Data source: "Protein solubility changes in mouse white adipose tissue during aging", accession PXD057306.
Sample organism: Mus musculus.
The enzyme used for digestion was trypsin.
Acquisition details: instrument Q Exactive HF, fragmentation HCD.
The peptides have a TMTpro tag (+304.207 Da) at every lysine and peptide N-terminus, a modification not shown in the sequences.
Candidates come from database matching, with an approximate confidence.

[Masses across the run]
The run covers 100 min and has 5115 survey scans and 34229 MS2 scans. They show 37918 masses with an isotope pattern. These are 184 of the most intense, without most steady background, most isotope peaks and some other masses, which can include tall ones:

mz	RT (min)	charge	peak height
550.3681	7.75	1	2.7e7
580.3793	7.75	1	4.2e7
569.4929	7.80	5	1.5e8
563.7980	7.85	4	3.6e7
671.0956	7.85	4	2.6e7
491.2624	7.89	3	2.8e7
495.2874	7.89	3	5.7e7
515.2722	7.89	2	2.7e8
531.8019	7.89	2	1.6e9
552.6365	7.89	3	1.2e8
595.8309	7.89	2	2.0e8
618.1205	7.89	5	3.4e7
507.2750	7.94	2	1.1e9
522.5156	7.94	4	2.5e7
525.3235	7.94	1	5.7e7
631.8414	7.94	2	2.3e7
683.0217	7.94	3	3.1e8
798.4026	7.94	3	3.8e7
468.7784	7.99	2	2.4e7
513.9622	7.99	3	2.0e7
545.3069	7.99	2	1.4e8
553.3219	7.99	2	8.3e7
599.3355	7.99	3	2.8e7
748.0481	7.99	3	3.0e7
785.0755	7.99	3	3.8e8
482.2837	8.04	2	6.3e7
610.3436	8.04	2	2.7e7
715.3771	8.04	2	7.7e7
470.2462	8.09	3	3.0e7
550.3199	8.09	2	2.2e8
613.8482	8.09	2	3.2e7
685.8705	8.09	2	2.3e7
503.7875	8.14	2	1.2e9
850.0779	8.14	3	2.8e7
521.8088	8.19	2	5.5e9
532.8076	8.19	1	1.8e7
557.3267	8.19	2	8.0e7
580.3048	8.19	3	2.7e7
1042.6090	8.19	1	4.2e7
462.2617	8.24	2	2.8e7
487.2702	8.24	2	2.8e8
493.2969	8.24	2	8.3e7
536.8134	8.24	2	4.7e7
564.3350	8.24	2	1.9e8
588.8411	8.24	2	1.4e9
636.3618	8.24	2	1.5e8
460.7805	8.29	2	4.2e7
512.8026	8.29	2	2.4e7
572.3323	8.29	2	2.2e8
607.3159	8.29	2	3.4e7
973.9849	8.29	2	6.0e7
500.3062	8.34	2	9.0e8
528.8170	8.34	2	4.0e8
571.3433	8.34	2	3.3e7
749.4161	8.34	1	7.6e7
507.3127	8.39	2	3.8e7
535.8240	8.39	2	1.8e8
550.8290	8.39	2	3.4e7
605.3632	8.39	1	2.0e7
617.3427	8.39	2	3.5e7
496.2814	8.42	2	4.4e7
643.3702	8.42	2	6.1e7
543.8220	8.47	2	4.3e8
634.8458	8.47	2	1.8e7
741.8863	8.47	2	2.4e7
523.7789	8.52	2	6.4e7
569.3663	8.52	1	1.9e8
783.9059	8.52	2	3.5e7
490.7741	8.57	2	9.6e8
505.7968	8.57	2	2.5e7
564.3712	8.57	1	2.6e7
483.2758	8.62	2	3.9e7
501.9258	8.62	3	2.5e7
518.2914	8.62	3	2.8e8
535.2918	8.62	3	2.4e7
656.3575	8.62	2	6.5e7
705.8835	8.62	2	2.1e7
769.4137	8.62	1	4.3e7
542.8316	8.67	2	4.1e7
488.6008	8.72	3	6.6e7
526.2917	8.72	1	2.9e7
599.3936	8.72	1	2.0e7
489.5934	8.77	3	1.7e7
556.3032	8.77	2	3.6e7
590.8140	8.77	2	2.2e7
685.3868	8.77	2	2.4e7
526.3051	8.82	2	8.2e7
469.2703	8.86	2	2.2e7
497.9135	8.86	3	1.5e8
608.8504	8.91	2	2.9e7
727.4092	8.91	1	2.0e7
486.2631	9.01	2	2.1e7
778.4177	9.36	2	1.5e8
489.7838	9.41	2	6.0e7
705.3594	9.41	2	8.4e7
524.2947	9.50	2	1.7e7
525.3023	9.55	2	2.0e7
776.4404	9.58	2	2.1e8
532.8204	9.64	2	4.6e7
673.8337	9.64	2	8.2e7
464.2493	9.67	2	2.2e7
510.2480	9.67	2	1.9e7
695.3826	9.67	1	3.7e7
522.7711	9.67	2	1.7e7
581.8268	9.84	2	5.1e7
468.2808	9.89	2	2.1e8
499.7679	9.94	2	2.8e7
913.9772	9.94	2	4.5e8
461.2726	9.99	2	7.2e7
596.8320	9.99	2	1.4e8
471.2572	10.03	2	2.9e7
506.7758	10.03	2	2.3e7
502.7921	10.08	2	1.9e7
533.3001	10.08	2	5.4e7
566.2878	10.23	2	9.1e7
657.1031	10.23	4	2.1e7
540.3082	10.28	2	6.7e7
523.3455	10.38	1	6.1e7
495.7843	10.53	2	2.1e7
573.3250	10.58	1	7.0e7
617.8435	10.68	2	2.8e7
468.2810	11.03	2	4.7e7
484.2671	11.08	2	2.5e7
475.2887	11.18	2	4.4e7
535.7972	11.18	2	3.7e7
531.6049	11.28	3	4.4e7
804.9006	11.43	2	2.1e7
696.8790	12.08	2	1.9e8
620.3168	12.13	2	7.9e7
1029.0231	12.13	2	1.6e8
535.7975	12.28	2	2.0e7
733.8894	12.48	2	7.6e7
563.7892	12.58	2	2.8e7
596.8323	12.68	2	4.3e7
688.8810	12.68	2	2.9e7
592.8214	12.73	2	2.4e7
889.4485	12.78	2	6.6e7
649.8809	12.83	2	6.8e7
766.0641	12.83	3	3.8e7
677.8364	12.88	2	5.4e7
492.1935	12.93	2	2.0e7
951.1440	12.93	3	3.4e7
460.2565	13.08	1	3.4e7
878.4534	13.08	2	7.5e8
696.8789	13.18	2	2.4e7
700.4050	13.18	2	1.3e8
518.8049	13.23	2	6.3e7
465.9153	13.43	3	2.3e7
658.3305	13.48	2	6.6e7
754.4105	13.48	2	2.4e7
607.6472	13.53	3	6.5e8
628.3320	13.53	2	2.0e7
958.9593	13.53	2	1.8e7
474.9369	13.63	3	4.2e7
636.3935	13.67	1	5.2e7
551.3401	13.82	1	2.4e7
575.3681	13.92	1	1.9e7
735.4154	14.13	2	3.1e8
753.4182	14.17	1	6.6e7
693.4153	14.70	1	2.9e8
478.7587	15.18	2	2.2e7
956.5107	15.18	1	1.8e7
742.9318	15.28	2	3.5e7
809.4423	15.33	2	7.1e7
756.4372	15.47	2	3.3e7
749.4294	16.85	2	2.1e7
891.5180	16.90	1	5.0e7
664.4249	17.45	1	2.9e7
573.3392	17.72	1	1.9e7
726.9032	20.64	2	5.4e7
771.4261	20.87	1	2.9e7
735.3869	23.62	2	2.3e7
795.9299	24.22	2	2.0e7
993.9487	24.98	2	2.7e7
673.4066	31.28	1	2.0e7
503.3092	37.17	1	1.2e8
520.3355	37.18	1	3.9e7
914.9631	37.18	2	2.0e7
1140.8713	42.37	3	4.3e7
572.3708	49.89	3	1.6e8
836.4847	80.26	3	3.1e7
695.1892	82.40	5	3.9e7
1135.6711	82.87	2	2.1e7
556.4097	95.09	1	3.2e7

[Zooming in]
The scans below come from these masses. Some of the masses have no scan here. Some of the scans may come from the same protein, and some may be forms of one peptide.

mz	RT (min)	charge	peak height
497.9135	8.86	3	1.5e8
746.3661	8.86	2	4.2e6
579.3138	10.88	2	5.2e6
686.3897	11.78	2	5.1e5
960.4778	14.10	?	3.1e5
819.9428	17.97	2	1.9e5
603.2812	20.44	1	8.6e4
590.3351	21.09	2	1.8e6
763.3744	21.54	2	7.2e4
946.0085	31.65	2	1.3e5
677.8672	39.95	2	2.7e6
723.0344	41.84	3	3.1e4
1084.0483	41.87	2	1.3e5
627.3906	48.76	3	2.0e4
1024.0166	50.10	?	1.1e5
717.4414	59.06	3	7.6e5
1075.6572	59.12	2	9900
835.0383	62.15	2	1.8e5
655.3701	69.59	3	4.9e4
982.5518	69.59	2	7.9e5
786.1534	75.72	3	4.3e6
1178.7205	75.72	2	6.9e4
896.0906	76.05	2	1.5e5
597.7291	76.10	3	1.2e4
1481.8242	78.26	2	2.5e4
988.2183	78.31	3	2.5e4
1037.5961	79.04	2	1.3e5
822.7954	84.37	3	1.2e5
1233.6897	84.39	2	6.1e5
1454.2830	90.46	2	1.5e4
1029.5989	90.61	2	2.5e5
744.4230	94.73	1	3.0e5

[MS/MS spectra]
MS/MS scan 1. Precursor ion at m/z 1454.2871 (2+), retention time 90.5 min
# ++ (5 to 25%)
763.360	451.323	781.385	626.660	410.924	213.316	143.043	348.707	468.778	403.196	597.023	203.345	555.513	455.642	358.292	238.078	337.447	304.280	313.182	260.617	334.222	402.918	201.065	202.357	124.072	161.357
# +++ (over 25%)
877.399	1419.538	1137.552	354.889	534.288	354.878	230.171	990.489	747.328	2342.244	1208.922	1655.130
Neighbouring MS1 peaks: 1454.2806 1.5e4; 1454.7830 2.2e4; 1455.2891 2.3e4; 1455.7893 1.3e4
Annotation: 451.323 [y1], 534.288 [b2], 763.360 [b4], 877.399 [b5], 990.489 [b6], 1137.552 [b7]
Leading candidate: NDNDNIFLSPLSISTAFAMTK
Reliability: 0.90
Other contenders: n/a

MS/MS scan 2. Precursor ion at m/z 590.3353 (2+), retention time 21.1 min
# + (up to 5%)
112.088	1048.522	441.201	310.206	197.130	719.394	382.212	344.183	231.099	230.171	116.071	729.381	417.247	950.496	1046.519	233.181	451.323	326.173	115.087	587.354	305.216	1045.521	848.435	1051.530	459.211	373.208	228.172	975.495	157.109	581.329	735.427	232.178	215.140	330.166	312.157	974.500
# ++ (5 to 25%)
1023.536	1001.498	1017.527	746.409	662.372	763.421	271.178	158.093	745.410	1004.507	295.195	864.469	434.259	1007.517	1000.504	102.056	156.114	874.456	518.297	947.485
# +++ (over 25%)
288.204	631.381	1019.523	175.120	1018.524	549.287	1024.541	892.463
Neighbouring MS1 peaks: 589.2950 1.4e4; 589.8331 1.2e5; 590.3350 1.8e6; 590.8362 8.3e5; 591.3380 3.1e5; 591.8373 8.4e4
Annotation: 102.056 [imm E], 112.088 [imm R-NH3], 157.109 [y1-H2O], 158.093 [y1-NH3], 175.120 [y1], 197.130 [int LT-H2O], 215.140 [int LT], 231.099 [int TE], 271.178 [y2-NH3], 288.204 [y2], 305.216 [cleaved tag], 312.157 [int DLT-H2O], 326.173 [int LTE-H2O], 330.166 [int DLT], 344.183 [int LTE], 417.247 [y3], 434.259 [b1], 459.211 [int DLTE], 518.297 [y4], 549.287 [b2], 581.329 [precursor-H2O++], 631.381 [y5], 662.372 [b3], 729.381 [y6-NH3], 735.427 [a4], 745.410 [b4-H2O], 746.409 [y6], 763.421 [b4], 864.469 [a5], 874.456 [b5-H2O], 892.463 [b5]
Leading candidate: EDLTEIR
Reliability: 0.90
Other contenders: n/a

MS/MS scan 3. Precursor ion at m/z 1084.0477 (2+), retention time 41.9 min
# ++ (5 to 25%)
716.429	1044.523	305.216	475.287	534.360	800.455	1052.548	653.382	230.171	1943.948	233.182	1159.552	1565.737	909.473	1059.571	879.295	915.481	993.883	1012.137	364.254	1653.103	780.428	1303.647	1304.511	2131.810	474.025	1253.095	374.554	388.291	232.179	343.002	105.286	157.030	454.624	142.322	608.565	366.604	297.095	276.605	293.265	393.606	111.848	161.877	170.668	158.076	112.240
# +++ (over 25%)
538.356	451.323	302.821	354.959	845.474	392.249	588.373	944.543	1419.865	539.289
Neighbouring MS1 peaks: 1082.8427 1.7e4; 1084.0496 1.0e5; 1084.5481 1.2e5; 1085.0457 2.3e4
Annotation: 305.216 [cleaved tag], 364.254 [a1], 392.249 [b1], 451.323 [y1], 475.287 [b2-CH4SO], 538.356 [y2], 539.289 [b2], 588.373 [b3-CH4SO], 653.382 [y3], 716.429 [b4-CH4SO], 780.428 [b4], 800.455 [y4], 845.474 [b5-CH4SO], 909.473 [b5], 915.481 [y5], 944.543 [b6-CH4SO], 1044.523 [y6], 1059.571 [b7-CH4SO], 1159.552 [y7], 1303.647 [b9-CH4SO], 1565.737 [b11-CH4SO]
Leading candidate: SM[Oxidation]IQEVDEDFDSK
Reliability: 0.99
Other contenders: n/a

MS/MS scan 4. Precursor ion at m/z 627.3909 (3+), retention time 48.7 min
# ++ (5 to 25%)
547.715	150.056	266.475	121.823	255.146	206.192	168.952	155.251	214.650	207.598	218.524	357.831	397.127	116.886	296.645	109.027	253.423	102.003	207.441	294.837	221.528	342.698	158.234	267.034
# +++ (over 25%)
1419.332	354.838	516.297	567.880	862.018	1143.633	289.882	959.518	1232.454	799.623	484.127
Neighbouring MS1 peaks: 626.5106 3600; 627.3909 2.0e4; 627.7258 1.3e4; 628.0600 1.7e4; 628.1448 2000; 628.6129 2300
Annotation: 255.146 [y2-NH3], 516.297 [y4], 567.880 [b5++], 959.518 [y8], 1143.633 [y10]
Leading candidate: KLAVNMVPFPR
Reliability: 0.75
Other contenders: n/a

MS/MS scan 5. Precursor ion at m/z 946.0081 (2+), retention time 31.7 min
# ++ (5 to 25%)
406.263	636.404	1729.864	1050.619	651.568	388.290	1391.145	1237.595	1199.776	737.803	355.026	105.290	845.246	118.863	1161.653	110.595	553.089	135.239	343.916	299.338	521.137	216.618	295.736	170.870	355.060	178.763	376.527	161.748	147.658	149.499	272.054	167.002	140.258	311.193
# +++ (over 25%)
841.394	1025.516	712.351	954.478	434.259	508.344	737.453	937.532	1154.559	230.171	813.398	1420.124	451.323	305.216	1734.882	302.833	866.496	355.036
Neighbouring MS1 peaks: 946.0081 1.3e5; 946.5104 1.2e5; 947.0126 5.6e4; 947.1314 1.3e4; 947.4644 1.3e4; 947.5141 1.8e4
Annotation: 305.216 [cleaved tag], 406.263 [a1], 434.259 [b1], 451.323 [y1], 508.344 [y2], 636.404 [y3], 712.351 [b3], 737.453 [y4], 813.398 [a4], 841.394 [b4], 866.496 [y5], 937.532 [y6], 954.478 [b5], 1025.516 [b6], 1050.619 [y7], 1154.559 [b7], 1161.653 [y8-H2O], 1237.595 [b8-H2O]
Leading candidate: EYDELAETQGK
Reliability: 0.99
Other contenders: n/a

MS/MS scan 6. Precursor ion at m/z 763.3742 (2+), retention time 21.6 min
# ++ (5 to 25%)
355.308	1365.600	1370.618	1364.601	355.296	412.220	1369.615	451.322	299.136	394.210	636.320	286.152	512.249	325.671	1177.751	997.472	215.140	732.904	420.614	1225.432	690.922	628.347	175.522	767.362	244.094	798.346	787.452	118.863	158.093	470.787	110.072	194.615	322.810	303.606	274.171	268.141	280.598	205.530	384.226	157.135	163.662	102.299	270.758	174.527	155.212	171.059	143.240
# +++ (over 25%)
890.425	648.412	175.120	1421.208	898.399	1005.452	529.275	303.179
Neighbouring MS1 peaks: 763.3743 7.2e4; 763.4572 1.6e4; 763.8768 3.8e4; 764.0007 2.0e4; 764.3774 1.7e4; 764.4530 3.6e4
Annotation: 158.093 [y1-NH3], 175.120 [y1], 286.152 [y2-NH3], 303.179 [y2], 512.249 [y4-NH3], 529.275 [y4], 628.347 [y5], 636.320 [b3], 767.362 [b4], 890.425 [y7], 898.399 [b5], 997.472 [b6], 1005.452 [y8]
Leading candidate: TDDMMVPEQR
Reliability: 0.99
Other contenders: n/a

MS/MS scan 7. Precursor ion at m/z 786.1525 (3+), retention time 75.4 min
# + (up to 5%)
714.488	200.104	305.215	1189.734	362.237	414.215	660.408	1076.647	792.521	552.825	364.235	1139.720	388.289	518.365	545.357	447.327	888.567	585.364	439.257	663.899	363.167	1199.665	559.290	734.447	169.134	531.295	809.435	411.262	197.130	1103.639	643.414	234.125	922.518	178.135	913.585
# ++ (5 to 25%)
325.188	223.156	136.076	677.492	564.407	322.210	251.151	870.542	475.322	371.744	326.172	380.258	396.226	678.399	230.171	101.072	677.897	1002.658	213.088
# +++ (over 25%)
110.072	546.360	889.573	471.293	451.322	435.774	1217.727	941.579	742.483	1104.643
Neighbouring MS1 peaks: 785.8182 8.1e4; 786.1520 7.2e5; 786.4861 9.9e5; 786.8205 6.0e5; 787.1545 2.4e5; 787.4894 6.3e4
Annotation: 101.072 [imm Q], 110.072 [imm H], 136.076 [imm Y], 169.134 [int PV-CO], 197.130 [int PV], 200.104 [int QA], 213.088 [int PD], 223.156 [int LH-CO], 251.151 [int LH], 305.215 [cleaved tag], 325.188 [int PVQ], 326.172 [int IPD], 362.237 [b1], 363.167 [int QAY], 364.235 [int LHI], 396.226 [int APVQ], 414.215 [int YLH], 439.257 [int IPDI], 447.327 [a2], 451.322 [y1], 475.322 [b2], 518.365 [a3], 546.360 [b3], 559.290 [int PVQAY], 564.407 [y2], 643.414 [b4], 677.492 [y3], 677.897 [b10++], 678.399 [b10++ isotope], 714.488 [a5], 742.483 [b5], 792.521 [y4], 870.542 [b6], 889.573 [y5], 913.585 [a7], 941.579 [b7], 1002.658 [y6], 1076.647 [a8], 1104.643 [b8], 1139.720 [y7], 1189.734 [a9], 1217.727 [b9]
Leading candidate: GLAPVQAYLHIPDIIK
Reliability: 0.99
Other contenders: n/a

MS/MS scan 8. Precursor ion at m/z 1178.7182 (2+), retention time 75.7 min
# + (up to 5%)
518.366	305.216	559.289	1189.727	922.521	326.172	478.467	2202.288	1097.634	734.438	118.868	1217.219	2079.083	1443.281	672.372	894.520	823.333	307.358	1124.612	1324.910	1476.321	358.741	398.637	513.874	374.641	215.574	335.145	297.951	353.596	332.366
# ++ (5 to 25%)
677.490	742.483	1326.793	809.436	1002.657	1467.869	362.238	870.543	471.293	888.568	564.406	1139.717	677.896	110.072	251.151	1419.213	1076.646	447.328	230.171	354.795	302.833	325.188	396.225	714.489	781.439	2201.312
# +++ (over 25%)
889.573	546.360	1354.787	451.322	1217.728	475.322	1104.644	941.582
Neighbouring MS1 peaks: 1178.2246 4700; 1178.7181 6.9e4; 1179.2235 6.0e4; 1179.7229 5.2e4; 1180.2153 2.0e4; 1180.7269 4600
The same neutral mass as scan 7, in a different charge state and at about the same time. The peaks in common include scan 7's b9, b10++, y1, y2, y3, y5, y6 and y7.
Annotation: 110.072 [imm H], 251.151 [int LH], 305.216 [cleaved tag], 325.188 [int PVQ], 326.172 [int IPD], 362.238 [b1], 396.225 [int APVQ], 447.328 [a2], 451.322 [y1], 475.322 [b2], 518.366 [a3], 546.360 [b3], 559.289 [int PVQAY], 564.406 [y2], 672.372 [int PVQAYL], 677.490 [y3], 677.896 [b10++], 714.489 [a5], 734.438 [b11++], 742.483 [b5], 870.543 [b6], 889.573 [y5], 941.582 [b7], 1002.657 [y6], 1076.646 [a8], 1104.644 [b8], 1139.717 [y7], 1189.727 [a9], 1217.728 [b9], 1326.793 [a10], 1354.787 [b10], 1467.869 [b11]
Leading candidate: GLAPVQAYLHIPDIIK
Reliability: 0.90
Other contenders: n/a

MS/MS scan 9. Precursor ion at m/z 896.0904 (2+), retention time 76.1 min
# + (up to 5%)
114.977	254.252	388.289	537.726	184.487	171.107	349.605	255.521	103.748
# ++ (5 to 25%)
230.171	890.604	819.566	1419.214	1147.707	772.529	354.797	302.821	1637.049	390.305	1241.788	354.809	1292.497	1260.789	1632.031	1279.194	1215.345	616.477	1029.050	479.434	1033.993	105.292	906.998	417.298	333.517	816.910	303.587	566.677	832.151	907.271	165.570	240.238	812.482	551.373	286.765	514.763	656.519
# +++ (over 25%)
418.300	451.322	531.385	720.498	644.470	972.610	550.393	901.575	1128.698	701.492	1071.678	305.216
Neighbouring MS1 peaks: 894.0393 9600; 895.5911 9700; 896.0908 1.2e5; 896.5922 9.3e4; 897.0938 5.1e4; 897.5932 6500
Annotation: 305.216 [cleaved tag], 390.305 [a1], 418.300 [b1], 451.322 [y1], 531.385 [b2], 550.393 [y2], 616.477 [a3], 644.470 [b3], 701.492 [b4], 720.498 [y4], 772.529 [b5], 819.566 [y5], 890.604 [y6], 901.575 [b6], 972.610 [b7], 1071.678 [b8], 1128.698 [b9], 1147.707 [y9], 1241.788 [b10], 1260.789 [y10]
Leading candidate: LLLGAEAVGLVK
Reliability: 0.99
Other contenders: n/a

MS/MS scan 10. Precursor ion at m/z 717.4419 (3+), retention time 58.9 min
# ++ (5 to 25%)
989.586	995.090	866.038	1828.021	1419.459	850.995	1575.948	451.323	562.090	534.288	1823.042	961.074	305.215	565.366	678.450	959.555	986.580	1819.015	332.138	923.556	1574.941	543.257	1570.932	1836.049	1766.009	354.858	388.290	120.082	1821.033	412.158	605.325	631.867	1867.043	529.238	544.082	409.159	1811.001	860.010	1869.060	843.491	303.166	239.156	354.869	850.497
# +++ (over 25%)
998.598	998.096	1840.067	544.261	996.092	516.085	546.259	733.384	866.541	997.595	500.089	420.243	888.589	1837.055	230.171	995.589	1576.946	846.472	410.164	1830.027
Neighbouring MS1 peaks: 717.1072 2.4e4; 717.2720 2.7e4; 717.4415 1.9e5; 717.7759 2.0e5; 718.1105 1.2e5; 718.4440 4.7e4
Annotation: 120.082 [imm F], 305.215 [cleaved tag], 420.243 [b1], 451.323 [y1], 534.288 [b3], 565.366 [y2], 605.325 [b4], 631.867 [b9++], 678.450 [y3], 733.384 [b5], 846.472 [b6], 850.497 [b13++], 866.038 [y13++], 866.541 [y13++ isotope], 888.589 [y5], 959.555 [b7]
Leading candidate: DGGAQLLFRPLLNK
Reliability: 0.99
Other contenders: n/a

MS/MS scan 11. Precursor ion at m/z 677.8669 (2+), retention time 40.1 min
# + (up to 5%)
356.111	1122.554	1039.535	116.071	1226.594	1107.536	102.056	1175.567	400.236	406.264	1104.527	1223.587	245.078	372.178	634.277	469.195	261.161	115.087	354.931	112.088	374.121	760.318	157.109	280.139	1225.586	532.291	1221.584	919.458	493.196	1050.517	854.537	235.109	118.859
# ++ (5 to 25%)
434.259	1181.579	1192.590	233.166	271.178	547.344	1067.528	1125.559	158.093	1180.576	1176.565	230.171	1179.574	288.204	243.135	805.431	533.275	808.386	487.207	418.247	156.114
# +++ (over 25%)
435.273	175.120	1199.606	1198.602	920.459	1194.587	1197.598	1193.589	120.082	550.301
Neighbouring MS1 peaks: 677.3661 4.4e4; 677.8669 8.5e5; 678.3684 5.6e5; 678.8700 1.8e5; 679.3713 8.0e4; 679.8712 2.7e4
Annotation: 102.056 [imm E], 112.088 [imm R-NH3], 120.082 [imm F], 157.109 [y1-H2O], 158.093 [y1-NH3], 175.120 [y1], 233.166 [int FI-CO], 243.135 [int LE], 245.078 [int ED], 261.161 [int FI], 271.178 [y2-NH3], 288.204 [y2], 356.111 [int EED-H2O], 372.178 [int LEE], 374.121 [int EED], 406.264 [a1], 418.247 [y3-NH3], 434.259 [b1], 435.273 [y3], 487.207 [int LEED], 532.291 [y4-H2O], 533.275 [y4-NH3], 547.344 [b2], 550.301 [y4], 805.431 [b4], 808.386 [y6], 920.459 [b5], 1039.535 [a6], 1067.528 [b6]
Leading candidate: ELEEDFIR
Reliability: 0.99
Other contenders: n/a

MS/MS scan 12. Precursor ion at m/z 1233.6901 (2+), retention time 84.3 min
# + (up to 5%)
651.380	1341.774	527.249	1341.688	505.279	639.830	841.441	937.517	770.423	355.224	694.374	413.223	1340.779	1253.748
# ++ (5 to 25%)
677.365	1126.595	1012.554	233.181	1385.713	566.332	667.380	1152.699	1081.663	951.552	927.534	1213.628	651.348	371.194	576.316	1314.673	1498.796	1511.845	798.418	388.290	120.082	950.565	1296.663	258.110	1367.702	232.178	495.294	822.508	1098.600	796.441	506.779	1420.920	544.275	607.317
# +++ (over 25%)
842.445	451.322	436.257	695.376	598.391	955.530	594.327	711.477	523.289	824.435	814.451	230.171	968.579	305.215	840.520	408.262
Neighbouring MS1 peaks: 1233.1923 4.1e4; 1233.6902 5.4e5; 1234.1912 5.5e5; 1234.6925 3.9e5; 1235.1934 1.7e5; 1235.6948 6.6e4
Annotation: 120.082 [imm F], 258.110 [int QE], 305.215 [cleaved tag], 371.194 [int IQE], 408.262 [a1], 436.257 [b1], 451.322 [y1], 495.294 [a2], 505.279 [b2-H2O], 523.289 [b2], 566.332 [a3], 576.316 [b3-H2O], 594.327 [b3], 598.391 [y2], 667.380 [a4], 677.365 [b4-H2O], 695.376 [b4], 711.477 [y3], 814.451 [a5], 822.508 [y4-H2O], 824.435 [b5-H2O], 840.520 [y4], 842.445 [b5], 927.534 [a6], 937.517 [b6-H2O], 950.565 [y5-H2O], 951.552 [y5-NH3], 955.530 [b6], 968.579 [y5], 1012.554 [b7], 1081.663 [y6], 1098.600 [a8], 1126.595 [b8], 1152.699 [y7], 1213.628 [b9], 1253.748 [y8], 1296.663 [b10-H2O], 1314.673 [b10], 1340.779 [y9], 1341.774 [y9 isotope], 1367.702 [b11-H2O], 1385.713 [b11], 1498.796 [b12], 1511.845 [y11]
Leading candidate: MSATFIGNSTAIQELFK
Reliability: 0.99
Other contenders: n/a

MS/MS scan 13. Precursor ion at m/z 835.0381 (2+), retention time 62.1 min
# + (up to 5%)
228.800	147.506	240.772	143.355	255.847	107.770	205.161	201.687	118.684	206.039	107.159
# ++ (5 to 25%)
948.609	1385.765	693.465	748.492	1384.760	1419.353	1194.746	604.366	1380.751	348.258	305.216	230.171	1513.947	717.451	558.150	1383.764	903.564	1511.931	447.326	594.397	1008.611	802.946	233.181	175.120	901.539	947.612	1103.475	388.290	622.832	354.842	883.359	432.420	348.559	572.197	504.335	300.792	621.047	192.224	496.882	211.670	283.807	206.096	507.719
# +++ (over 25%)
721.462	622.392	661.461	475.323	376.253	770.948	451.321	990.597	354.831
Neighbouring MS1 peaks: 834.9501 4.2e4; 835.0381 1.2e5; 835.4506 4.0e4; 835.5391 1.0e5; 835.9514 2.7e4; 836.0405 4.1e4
Annotation: 305.216 [cleaved tag], 348.258 [a1], 376.253 [b1], 447.326 [a2], 451.321 [y1], 475.323 [b2], 594.397 [a3], 622.392 [b3], 661.461 [y3], 693.465 [a4], 721.462 [b4], 748.492 [y4], 903.564 [b6-H2O], 948.609 [y6], 990.597 [b7-H2O], 1008.611 [b7], 1194.746 [y8]
Leading candidate: AVFVLSSPLK
Reliability: 0.99
Other contenders: n/a

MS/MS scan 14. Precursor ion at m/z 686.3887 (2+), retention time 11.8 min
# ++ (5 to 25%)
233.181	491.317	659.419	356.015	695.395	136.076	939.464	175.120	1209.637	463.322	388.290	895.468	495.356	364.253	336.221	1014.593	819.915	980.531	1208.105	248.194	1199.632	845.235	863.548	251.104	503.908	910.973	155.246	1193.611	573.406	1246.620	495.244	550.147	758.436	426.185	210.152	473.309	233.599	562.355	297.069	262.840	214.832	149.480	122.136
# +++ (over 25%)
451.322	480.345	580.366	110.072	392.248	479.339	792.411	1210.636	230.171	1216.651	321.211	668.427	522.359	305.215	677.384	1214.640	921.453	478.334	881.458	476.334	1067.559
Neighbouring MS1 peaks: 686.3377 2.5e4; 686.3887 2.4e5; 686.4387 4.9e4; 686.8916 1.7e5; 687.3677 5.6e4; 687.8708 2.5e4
Annotation: 305.215 [cleaved tag], 364.253 [a1], 392.248 [b1], 451.322 [y1], 463.322 [a2], 473.309 [b2-H2O], 491.317 [b2], 562.355 [y2-H2O], 580.366 [y2], 677.384 [b4], 695.395 [y3], 792.411 [b5], 881.458 [y5], 921.453 [b6], 980.531 [y6]
Leading candidate: SVGEDEK
Reliability: 0.98
Other contenders: n/a

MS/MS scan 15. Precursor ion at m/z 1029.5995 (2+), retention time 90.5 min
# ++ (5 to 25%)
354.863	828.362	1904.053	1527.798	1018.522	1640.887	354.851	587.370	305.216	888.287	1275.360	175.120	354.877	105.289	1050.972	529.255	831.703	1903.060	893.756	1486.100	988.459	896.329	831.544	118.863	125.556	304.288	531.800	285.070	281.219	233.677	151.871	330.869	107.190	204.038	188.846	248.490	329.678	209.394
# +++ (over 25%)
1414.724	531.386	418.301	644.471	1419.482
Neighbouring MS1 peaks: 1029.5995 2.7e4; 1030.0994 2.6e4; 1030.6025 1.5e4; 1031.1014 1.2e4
Annotation: 175.120 [y1], 305.216 [cleaved tag], 418.301 [b1], 531.386 [b2], 587.370 [y4], 644.471 [b3], 1018.522 [y8], 1414.724 [y12], 1527.798 [y13], 1640.887 [y14]
Leading candidate: LLIPVAEGMNEIWLR
Reliability: 0.90
Other contenders: n/a

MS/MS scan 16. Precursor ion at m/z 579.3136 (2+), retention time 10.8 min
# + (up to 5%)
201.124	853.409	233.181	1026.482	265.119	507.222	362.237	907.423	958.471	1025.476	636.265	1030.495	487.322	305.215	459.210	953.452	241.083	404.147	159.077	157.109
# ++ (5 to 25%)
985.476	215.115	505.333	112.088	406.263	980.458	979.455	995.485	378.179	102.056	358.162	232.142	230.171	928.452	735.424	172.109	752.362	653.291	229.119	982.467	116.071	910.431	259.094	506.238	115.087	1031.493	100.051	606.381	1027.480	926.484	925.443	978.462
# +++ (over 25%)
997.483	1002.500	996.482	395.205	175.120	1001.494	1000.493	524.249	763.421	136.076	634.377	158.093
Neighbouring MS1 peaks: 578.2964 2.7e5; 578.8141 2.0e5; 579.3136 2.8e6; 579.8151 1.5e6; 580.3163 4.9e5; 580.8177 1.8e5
Annotation: 102.056 [imm E], 112.088 [imm R-NH3], 136.076 [imm Y], 157.109 [y1-H2O], 158.093 [y1-NH3], 175.120 [y1], 201.124 [int VE-CO], 215.115 [y2-NH3], 229.119 [int VE], 232.142 [y2], 241.083 [int EE-H2O], 259.094 [int EE], 305.215 [cleaved tag], 358.162 [int VEE], 378.179 [y3-NH3], 395.205 [y3], 406.263 [b1], 487.322 [b2-H2O], 505.333 [b2], 506.238 [y4-H2O], 507.222 [y4-NH3], 524.249 [y4], 606.381 [a3], 634.377 [b3], 636.265 [y5-NH3], 653.291 [y5], 735.424 [a4], 752.362 [y6], 763.421 [b4], 926.484 [b5]
Leading candidate: TVEEYGR
Reliability: 0.99
Other contenders: n/a

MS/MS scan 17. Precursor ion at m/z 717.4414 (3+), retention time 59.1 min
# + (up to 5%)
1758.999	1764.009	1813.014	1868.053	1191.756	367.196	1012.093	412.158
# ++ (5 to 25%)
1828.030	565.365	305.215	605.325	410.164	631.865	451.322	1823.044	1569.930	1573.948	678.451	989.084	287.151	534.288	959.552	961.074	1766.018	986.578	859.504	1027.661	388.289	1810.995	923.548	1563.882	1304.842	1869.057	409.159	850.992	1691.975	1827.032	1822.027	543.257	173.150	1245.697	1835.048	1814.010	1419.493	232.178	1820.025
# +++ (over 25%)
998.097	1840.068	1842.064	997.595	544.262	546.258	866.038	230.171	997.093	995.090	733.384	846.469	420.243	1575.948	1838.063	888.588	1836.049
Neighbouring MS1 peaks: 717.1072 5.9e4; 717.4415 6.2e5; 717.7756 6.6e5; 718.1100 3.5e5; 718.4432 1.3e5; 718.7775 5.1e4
The same precursor as scan 10 and at about the same time. Recurring here: scan 10's b6, b7, b9++, y1, y2, y3, y5 and y13++.
Annotation: 305.215 [cleaved tag], 420.243 [b1], 451.322 [y1], 534.288 [b3], 565.365 [y2], 605.325 [b4], 631.865 [b9++], 678.451 [y3], 733.384 [b5], 846.469 [b6], 866.038 [y13++], 888.588 [y5], 959.552 [b7], 1027.661 [y6-NH3], 1191.756 [y7], 1245.697 [b9-NH3], 1304.842 [y8]
Leading candidate: DGGAQLLFRPLLNK
Reliability: 0.99
Other contenders: n/a

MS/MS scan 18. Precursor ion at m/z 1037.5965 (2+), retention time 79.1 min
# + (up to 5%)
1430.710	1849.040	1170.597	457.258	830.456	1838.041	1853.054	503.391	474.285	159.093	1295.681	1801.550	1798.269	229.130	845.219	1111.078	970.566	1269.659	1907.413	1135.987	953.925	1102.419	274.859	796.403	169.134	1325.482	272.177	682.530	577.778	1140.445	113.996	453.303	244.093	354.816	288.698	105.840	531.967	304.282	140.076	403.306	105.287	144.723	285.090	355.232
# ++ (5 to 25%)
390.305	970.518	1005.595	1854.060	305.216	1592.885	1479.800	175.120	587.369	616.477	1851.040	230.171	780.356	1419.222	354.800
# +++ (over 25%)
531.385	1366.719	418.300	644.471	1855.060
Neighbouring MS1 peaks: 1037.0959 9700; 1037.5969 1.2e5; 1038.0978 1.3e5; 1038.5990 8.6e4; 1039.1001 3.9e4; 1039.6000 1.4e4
Compared with scan 15, the neutral mass is about 15.99 Da heavier. The peaks in common include scan 15's b1, b2, b3, y1 and y4. Moved by the same mass: that scan's y12 to 1430.710.
Annotation: 159.093 [imm W], 175.120 [y1], 244.093 [int NE], 305.216 [cleaved tag], 390.305 [a1], 418.300 [b1], 457.258 [y3-NH3], 474.285 [y3], 503.391 [a2], 531.385 [b2], 587.369 [y4], 616.477 [a3], 644.471 [b3], 830.456 [y6], 970.518 [y8-CH4SO], 1005.595 [precursor-CH4SO++], 1170.597 [y10-CH4SO], 1269.659 [y11-CH4SO], 1366.719 [y12-CH4SO], 1430.710 [y12], 1479.800 [y13-CH4SO], 1592.885 [y14-CH4SO]
Leading candidate: LLIPVAEGM[Oxidation]NEIWLR
Reliability: 0.99
Other contenders: n/a

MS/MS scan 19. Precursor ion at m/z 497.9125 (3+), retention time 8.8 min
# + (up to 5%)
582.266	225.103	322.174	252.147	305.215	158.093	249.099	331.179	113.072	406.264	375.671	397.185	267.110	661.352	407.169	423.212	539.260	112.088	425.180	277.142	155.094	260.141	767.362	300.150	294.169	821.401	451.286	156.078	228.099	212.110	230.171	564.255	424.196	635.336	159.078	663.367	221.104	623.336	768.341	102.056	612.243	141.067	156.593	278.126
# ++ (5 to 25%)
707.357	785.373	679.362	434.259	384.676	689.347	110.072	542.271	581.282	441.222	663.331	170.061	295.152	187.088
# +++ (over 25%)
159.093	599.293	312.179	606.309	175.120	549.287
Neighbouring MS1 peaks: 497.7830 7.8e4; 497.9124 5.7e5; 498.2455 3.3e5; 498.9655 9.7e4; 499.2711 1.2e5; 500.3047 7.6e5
Annotation: 102.056 [imm E], 110.072 [imm H], 112.088 [imm R-NH3], 141.067 [int GT-H2O], 156.593 [y2++], 158.093 [y1-NH3], 159.078 [int GT], 159.093 [imm W], 175.120 [y1], 212.110 [y3-H2O++], 249.099 [int EH-H2O], 267.110 [int EH], 294.169 [y2-H2O], 295.152 [y2-NH3], 300.150 [y5++], 305.215 [cleaved tag], 312.179 [y2], 384.676 [y6-NH3++], 406.264 [a1], 423.212 [y3-H2O], 424.196 [y3-NH3], 425.180 [int GTEH], 434.259 [b1], 441.222 [y3], 542.271 [y4], 549.287 [b2], 581.282 [y5-H2O], 582.266 [y5-NH3], 599.293 [y5], 606.309 [b3], 679.362 [a4], 689.347 [b4-H2O], 707.357 [b4], 767.362 [y6-H2O], 768.341 [y6-NH3], 785.373 [y6]
Leading candidate: EDGTWGTEHR
Reliability: 0.99
Other contenders: n/a

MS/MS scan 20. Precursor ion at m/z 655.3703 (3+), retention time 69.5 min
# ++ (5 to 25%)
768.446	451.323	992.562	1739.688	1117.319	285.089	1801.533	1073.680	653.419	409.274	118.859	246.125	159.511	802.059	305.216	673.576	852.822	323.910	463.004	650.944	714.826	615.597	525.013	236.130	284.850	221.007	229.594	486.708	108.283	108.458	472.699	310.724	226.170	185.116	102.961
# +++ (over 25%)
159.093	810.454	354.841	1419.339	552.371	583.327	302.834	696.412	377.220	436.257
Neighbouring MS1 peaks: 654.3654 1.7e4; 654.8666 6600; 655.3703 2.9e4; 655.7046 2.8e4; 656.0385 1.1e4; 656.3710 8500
Annotation: 159.093 [imm W], 305.216 [cleaved tag], 436.257 [b1], 451.323 [y1], 552.371 [y2], 583.327 [b2], 653.419 [y3], 696.412 [b3], 768.446 [y4], 810.454 [b5], 992.562 [b7-H2O]
Leading candidate: MFIGGLSWDTTK
Reliability: 0.99
Other contenders: n/a

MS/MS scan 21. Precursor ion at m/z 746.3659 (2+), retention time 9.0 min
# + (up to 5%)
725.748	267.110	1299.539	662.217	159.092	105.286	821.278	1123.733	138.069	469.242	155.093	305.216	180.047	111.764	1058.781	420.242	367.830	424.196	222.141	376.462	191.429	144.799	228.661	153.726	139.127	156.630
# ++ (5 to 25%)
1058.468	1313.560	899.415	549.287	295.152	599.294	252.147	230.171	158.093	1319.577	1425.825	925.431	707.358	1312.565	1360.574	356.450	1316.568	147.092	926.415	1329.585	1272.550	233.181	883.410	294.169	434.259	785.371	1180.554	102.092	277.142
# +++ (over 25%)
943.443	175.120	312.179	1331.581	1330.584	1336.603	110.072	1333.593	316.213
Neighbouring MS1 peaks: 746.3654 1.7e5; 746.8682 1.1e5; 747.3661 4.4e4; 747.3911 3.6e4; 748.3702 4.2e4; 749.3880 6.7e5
Same neutral mass as scan 19, in a different charge state and at about the same time. Recurring here: that scan's b1, b2, b4, y1, y2, y5 and y6.
Annotation: 110.072 [imm H], 158.093 [y1-NH3], 159.092 [imm W], 175.120 [y1], 267.110 [int EH], 294.169 [y2-H2O], 295.152 [y2-NH3], 305.216 [cleaved tag], 312.179 [y2], 424.196 [y3-NH3], 434.259 [b1], 549.287 [b2], 599.294 [y5], 707.358 [b4], 785.371 [y6], 925.431 [y8-H2O], 926.415 [y8-NH3], 943.443 [y8], 1058.468 [y9], 1180.554 [b8]
Leading candidate: EDGTWGTEHR
Reliability: 0.99
Other contenders: n/a

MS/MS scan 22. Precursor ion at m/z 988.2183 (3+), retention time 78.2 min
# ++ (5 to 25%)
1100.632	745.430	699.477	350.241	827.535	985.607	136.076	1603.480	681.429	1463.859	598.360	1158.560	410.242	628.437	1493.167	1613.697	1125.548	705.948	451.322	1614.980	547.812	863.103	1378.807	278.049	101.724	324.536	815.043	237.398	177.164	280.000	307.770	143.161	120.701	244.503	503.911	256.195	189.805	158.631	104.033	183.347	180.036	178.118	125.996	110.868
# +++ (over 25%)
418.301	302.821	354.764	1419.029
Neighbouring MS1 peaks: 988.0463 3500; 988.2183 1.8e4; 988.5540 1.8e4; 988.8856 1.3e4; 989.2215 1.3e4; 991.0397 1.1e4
Annotation: 136.076 [imm Y], 410.242 [int PLAQ], 418.301 [b1], 451.322 [y1], 598.360 [y2], 628.437 [b3], 681.429 [y3-CH4SO], 699.477 [b4], 745.430 [y3], 827.535 [b5], 985.607 [b7], 1100.632 [b8]
Leading candidate: LPLAQSADYGTNLQTVQLFM[Oxidation]K
Reliability: 0.90
Other contenders: n/a

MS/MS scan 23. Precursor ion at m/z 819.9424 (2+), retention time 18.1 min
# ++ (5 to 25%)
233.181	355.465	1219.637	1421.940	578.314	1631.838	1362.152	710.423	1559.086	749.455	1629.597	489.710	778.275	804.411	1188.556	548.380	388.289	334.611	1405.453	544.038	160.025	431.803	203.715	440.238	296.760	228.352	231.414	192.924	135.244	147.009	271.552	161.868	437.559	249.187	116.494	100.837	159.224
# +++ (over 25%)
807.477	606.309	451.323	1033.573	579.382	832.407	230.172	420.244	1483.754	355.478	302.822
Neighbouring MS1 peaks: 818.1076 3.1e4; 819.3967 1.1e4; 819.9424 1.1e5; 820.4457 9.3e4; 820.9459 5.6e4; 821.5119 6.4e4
Annotation: 420.244 [b1], 451.323 [y1], 578.314 [a3], 579.382 [y2], 606.309 [b3], 710.423 [y3], 804.411 [a5], 807.477 [y4], 832.407 [b5], 1033.573 [y6], 1188.556 [b8], 1219.637 [y8]
Leading candidate: DGEPEPMQK
Reliability: 0.99
Other contenders: n/a

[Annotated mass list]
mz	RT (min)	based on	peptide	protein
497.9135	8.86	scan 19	EDGTWGTEHR	Lgals1
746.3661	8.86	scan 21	EDGTWGTEHR	Lgals1
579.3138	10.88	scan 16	TVEEYGR	Sptb
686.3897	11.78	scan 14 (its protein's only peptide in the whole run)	SVGEDEK	Shank3 (rests on one peptide)
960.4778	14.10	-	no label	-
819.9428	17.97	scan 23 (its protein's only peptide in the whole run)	DGEPEPMQK	Rbbp5 (rests on one peptide)
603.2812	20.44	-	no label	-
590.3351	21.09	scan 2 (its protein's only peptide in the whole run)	EDLTEIR	Rplp0 (rests on one peptide)
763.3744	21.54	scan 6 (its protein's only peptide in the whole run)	TDDMMVPEQR	Arid1b (rests on one peptide)
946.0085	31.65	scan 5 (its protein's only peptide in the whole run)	EYDELAETQGK	Kdm1a (rests on one peptide)
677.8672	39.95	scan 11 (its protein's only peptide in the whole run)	ELEEDFIR	Cotl1 (rests on one peptide)
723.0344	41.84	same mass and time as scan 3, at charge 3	SM[Oxidation]IQEVDEDFDSK	Efhd2
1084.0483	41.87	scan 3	SM[Oxidation]IQEVDEDFDSK	Efhd2
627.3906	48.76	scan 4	KLAVNMVPFPR (uncertain)	Tubb4b (or a close relative), if the peptide is right
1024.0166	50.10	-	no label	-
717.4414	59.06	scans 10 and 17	DGGAQLLFRPLLNK	Ano10
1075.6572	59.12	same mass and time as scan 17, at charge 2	DGGAQLLFRPLLNK	Ano10
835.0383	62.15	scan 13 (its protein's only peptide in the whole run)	AVFVLSSPLK	Scfd2 (rests on one peptide)
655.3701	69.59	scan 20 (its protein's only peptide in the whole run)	MFIGGLSWDTTK	Hnrnpd (rests on one peptide)
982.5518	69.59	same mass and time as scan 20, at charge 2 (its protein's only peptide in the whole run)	MFIGGLSWDTTK	Hnrnpd (rests on one peptide)
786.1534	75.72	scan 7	GLAPVQAYLHIPDIIK	Pc
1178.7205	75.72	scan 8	GLAPVQAYLHIPDIIK	Pc
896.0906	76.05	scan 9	LLLGAEAVGLVK	Ano10
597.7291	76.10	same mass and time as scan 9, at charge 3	LLLGAEAVGLVK	Ano10
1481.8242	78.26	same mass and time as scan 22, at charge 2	LPLAQSADYGTNLQTVQLFM[Oxidation]K	Sptb
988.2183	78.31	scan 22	LPLAQSADYGTNLQTVQLFM[Oxidation]K	Sptb
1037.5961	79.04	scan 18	LLIPVAEGM[Oxidation]NEIWLR	Fermt2
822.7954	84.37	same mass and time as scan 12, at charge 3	MSATFIGNSTAIQELFK	Tubb4b (or a close relative)
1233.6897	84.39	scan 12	MSATFIGNSTAIQELFK	Tubb4b (or a close relative)
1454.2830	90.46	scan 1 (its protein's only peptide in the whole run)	NDNDNIFLSPLSISTAFAMTK	Serpinc1 (rests on one peptide)
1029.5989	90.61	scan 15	LLIPVAEGMNEIWLR	Fermt2
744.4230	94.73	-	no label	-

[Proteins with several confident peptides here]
- Scans 9, 10 and 17: 2 peptides of Anoctamin-10 (Ano10, Q8BH79). These scans cover residues 45-58 and 79-90 of its 659 residues.
- Scans 16 and 22: 2 peptides of Spectrin beta chain, erythrocytic (Sptb, P15508). These scans cover residues 1490-1510 and 1624-1630 of its 2128 residues.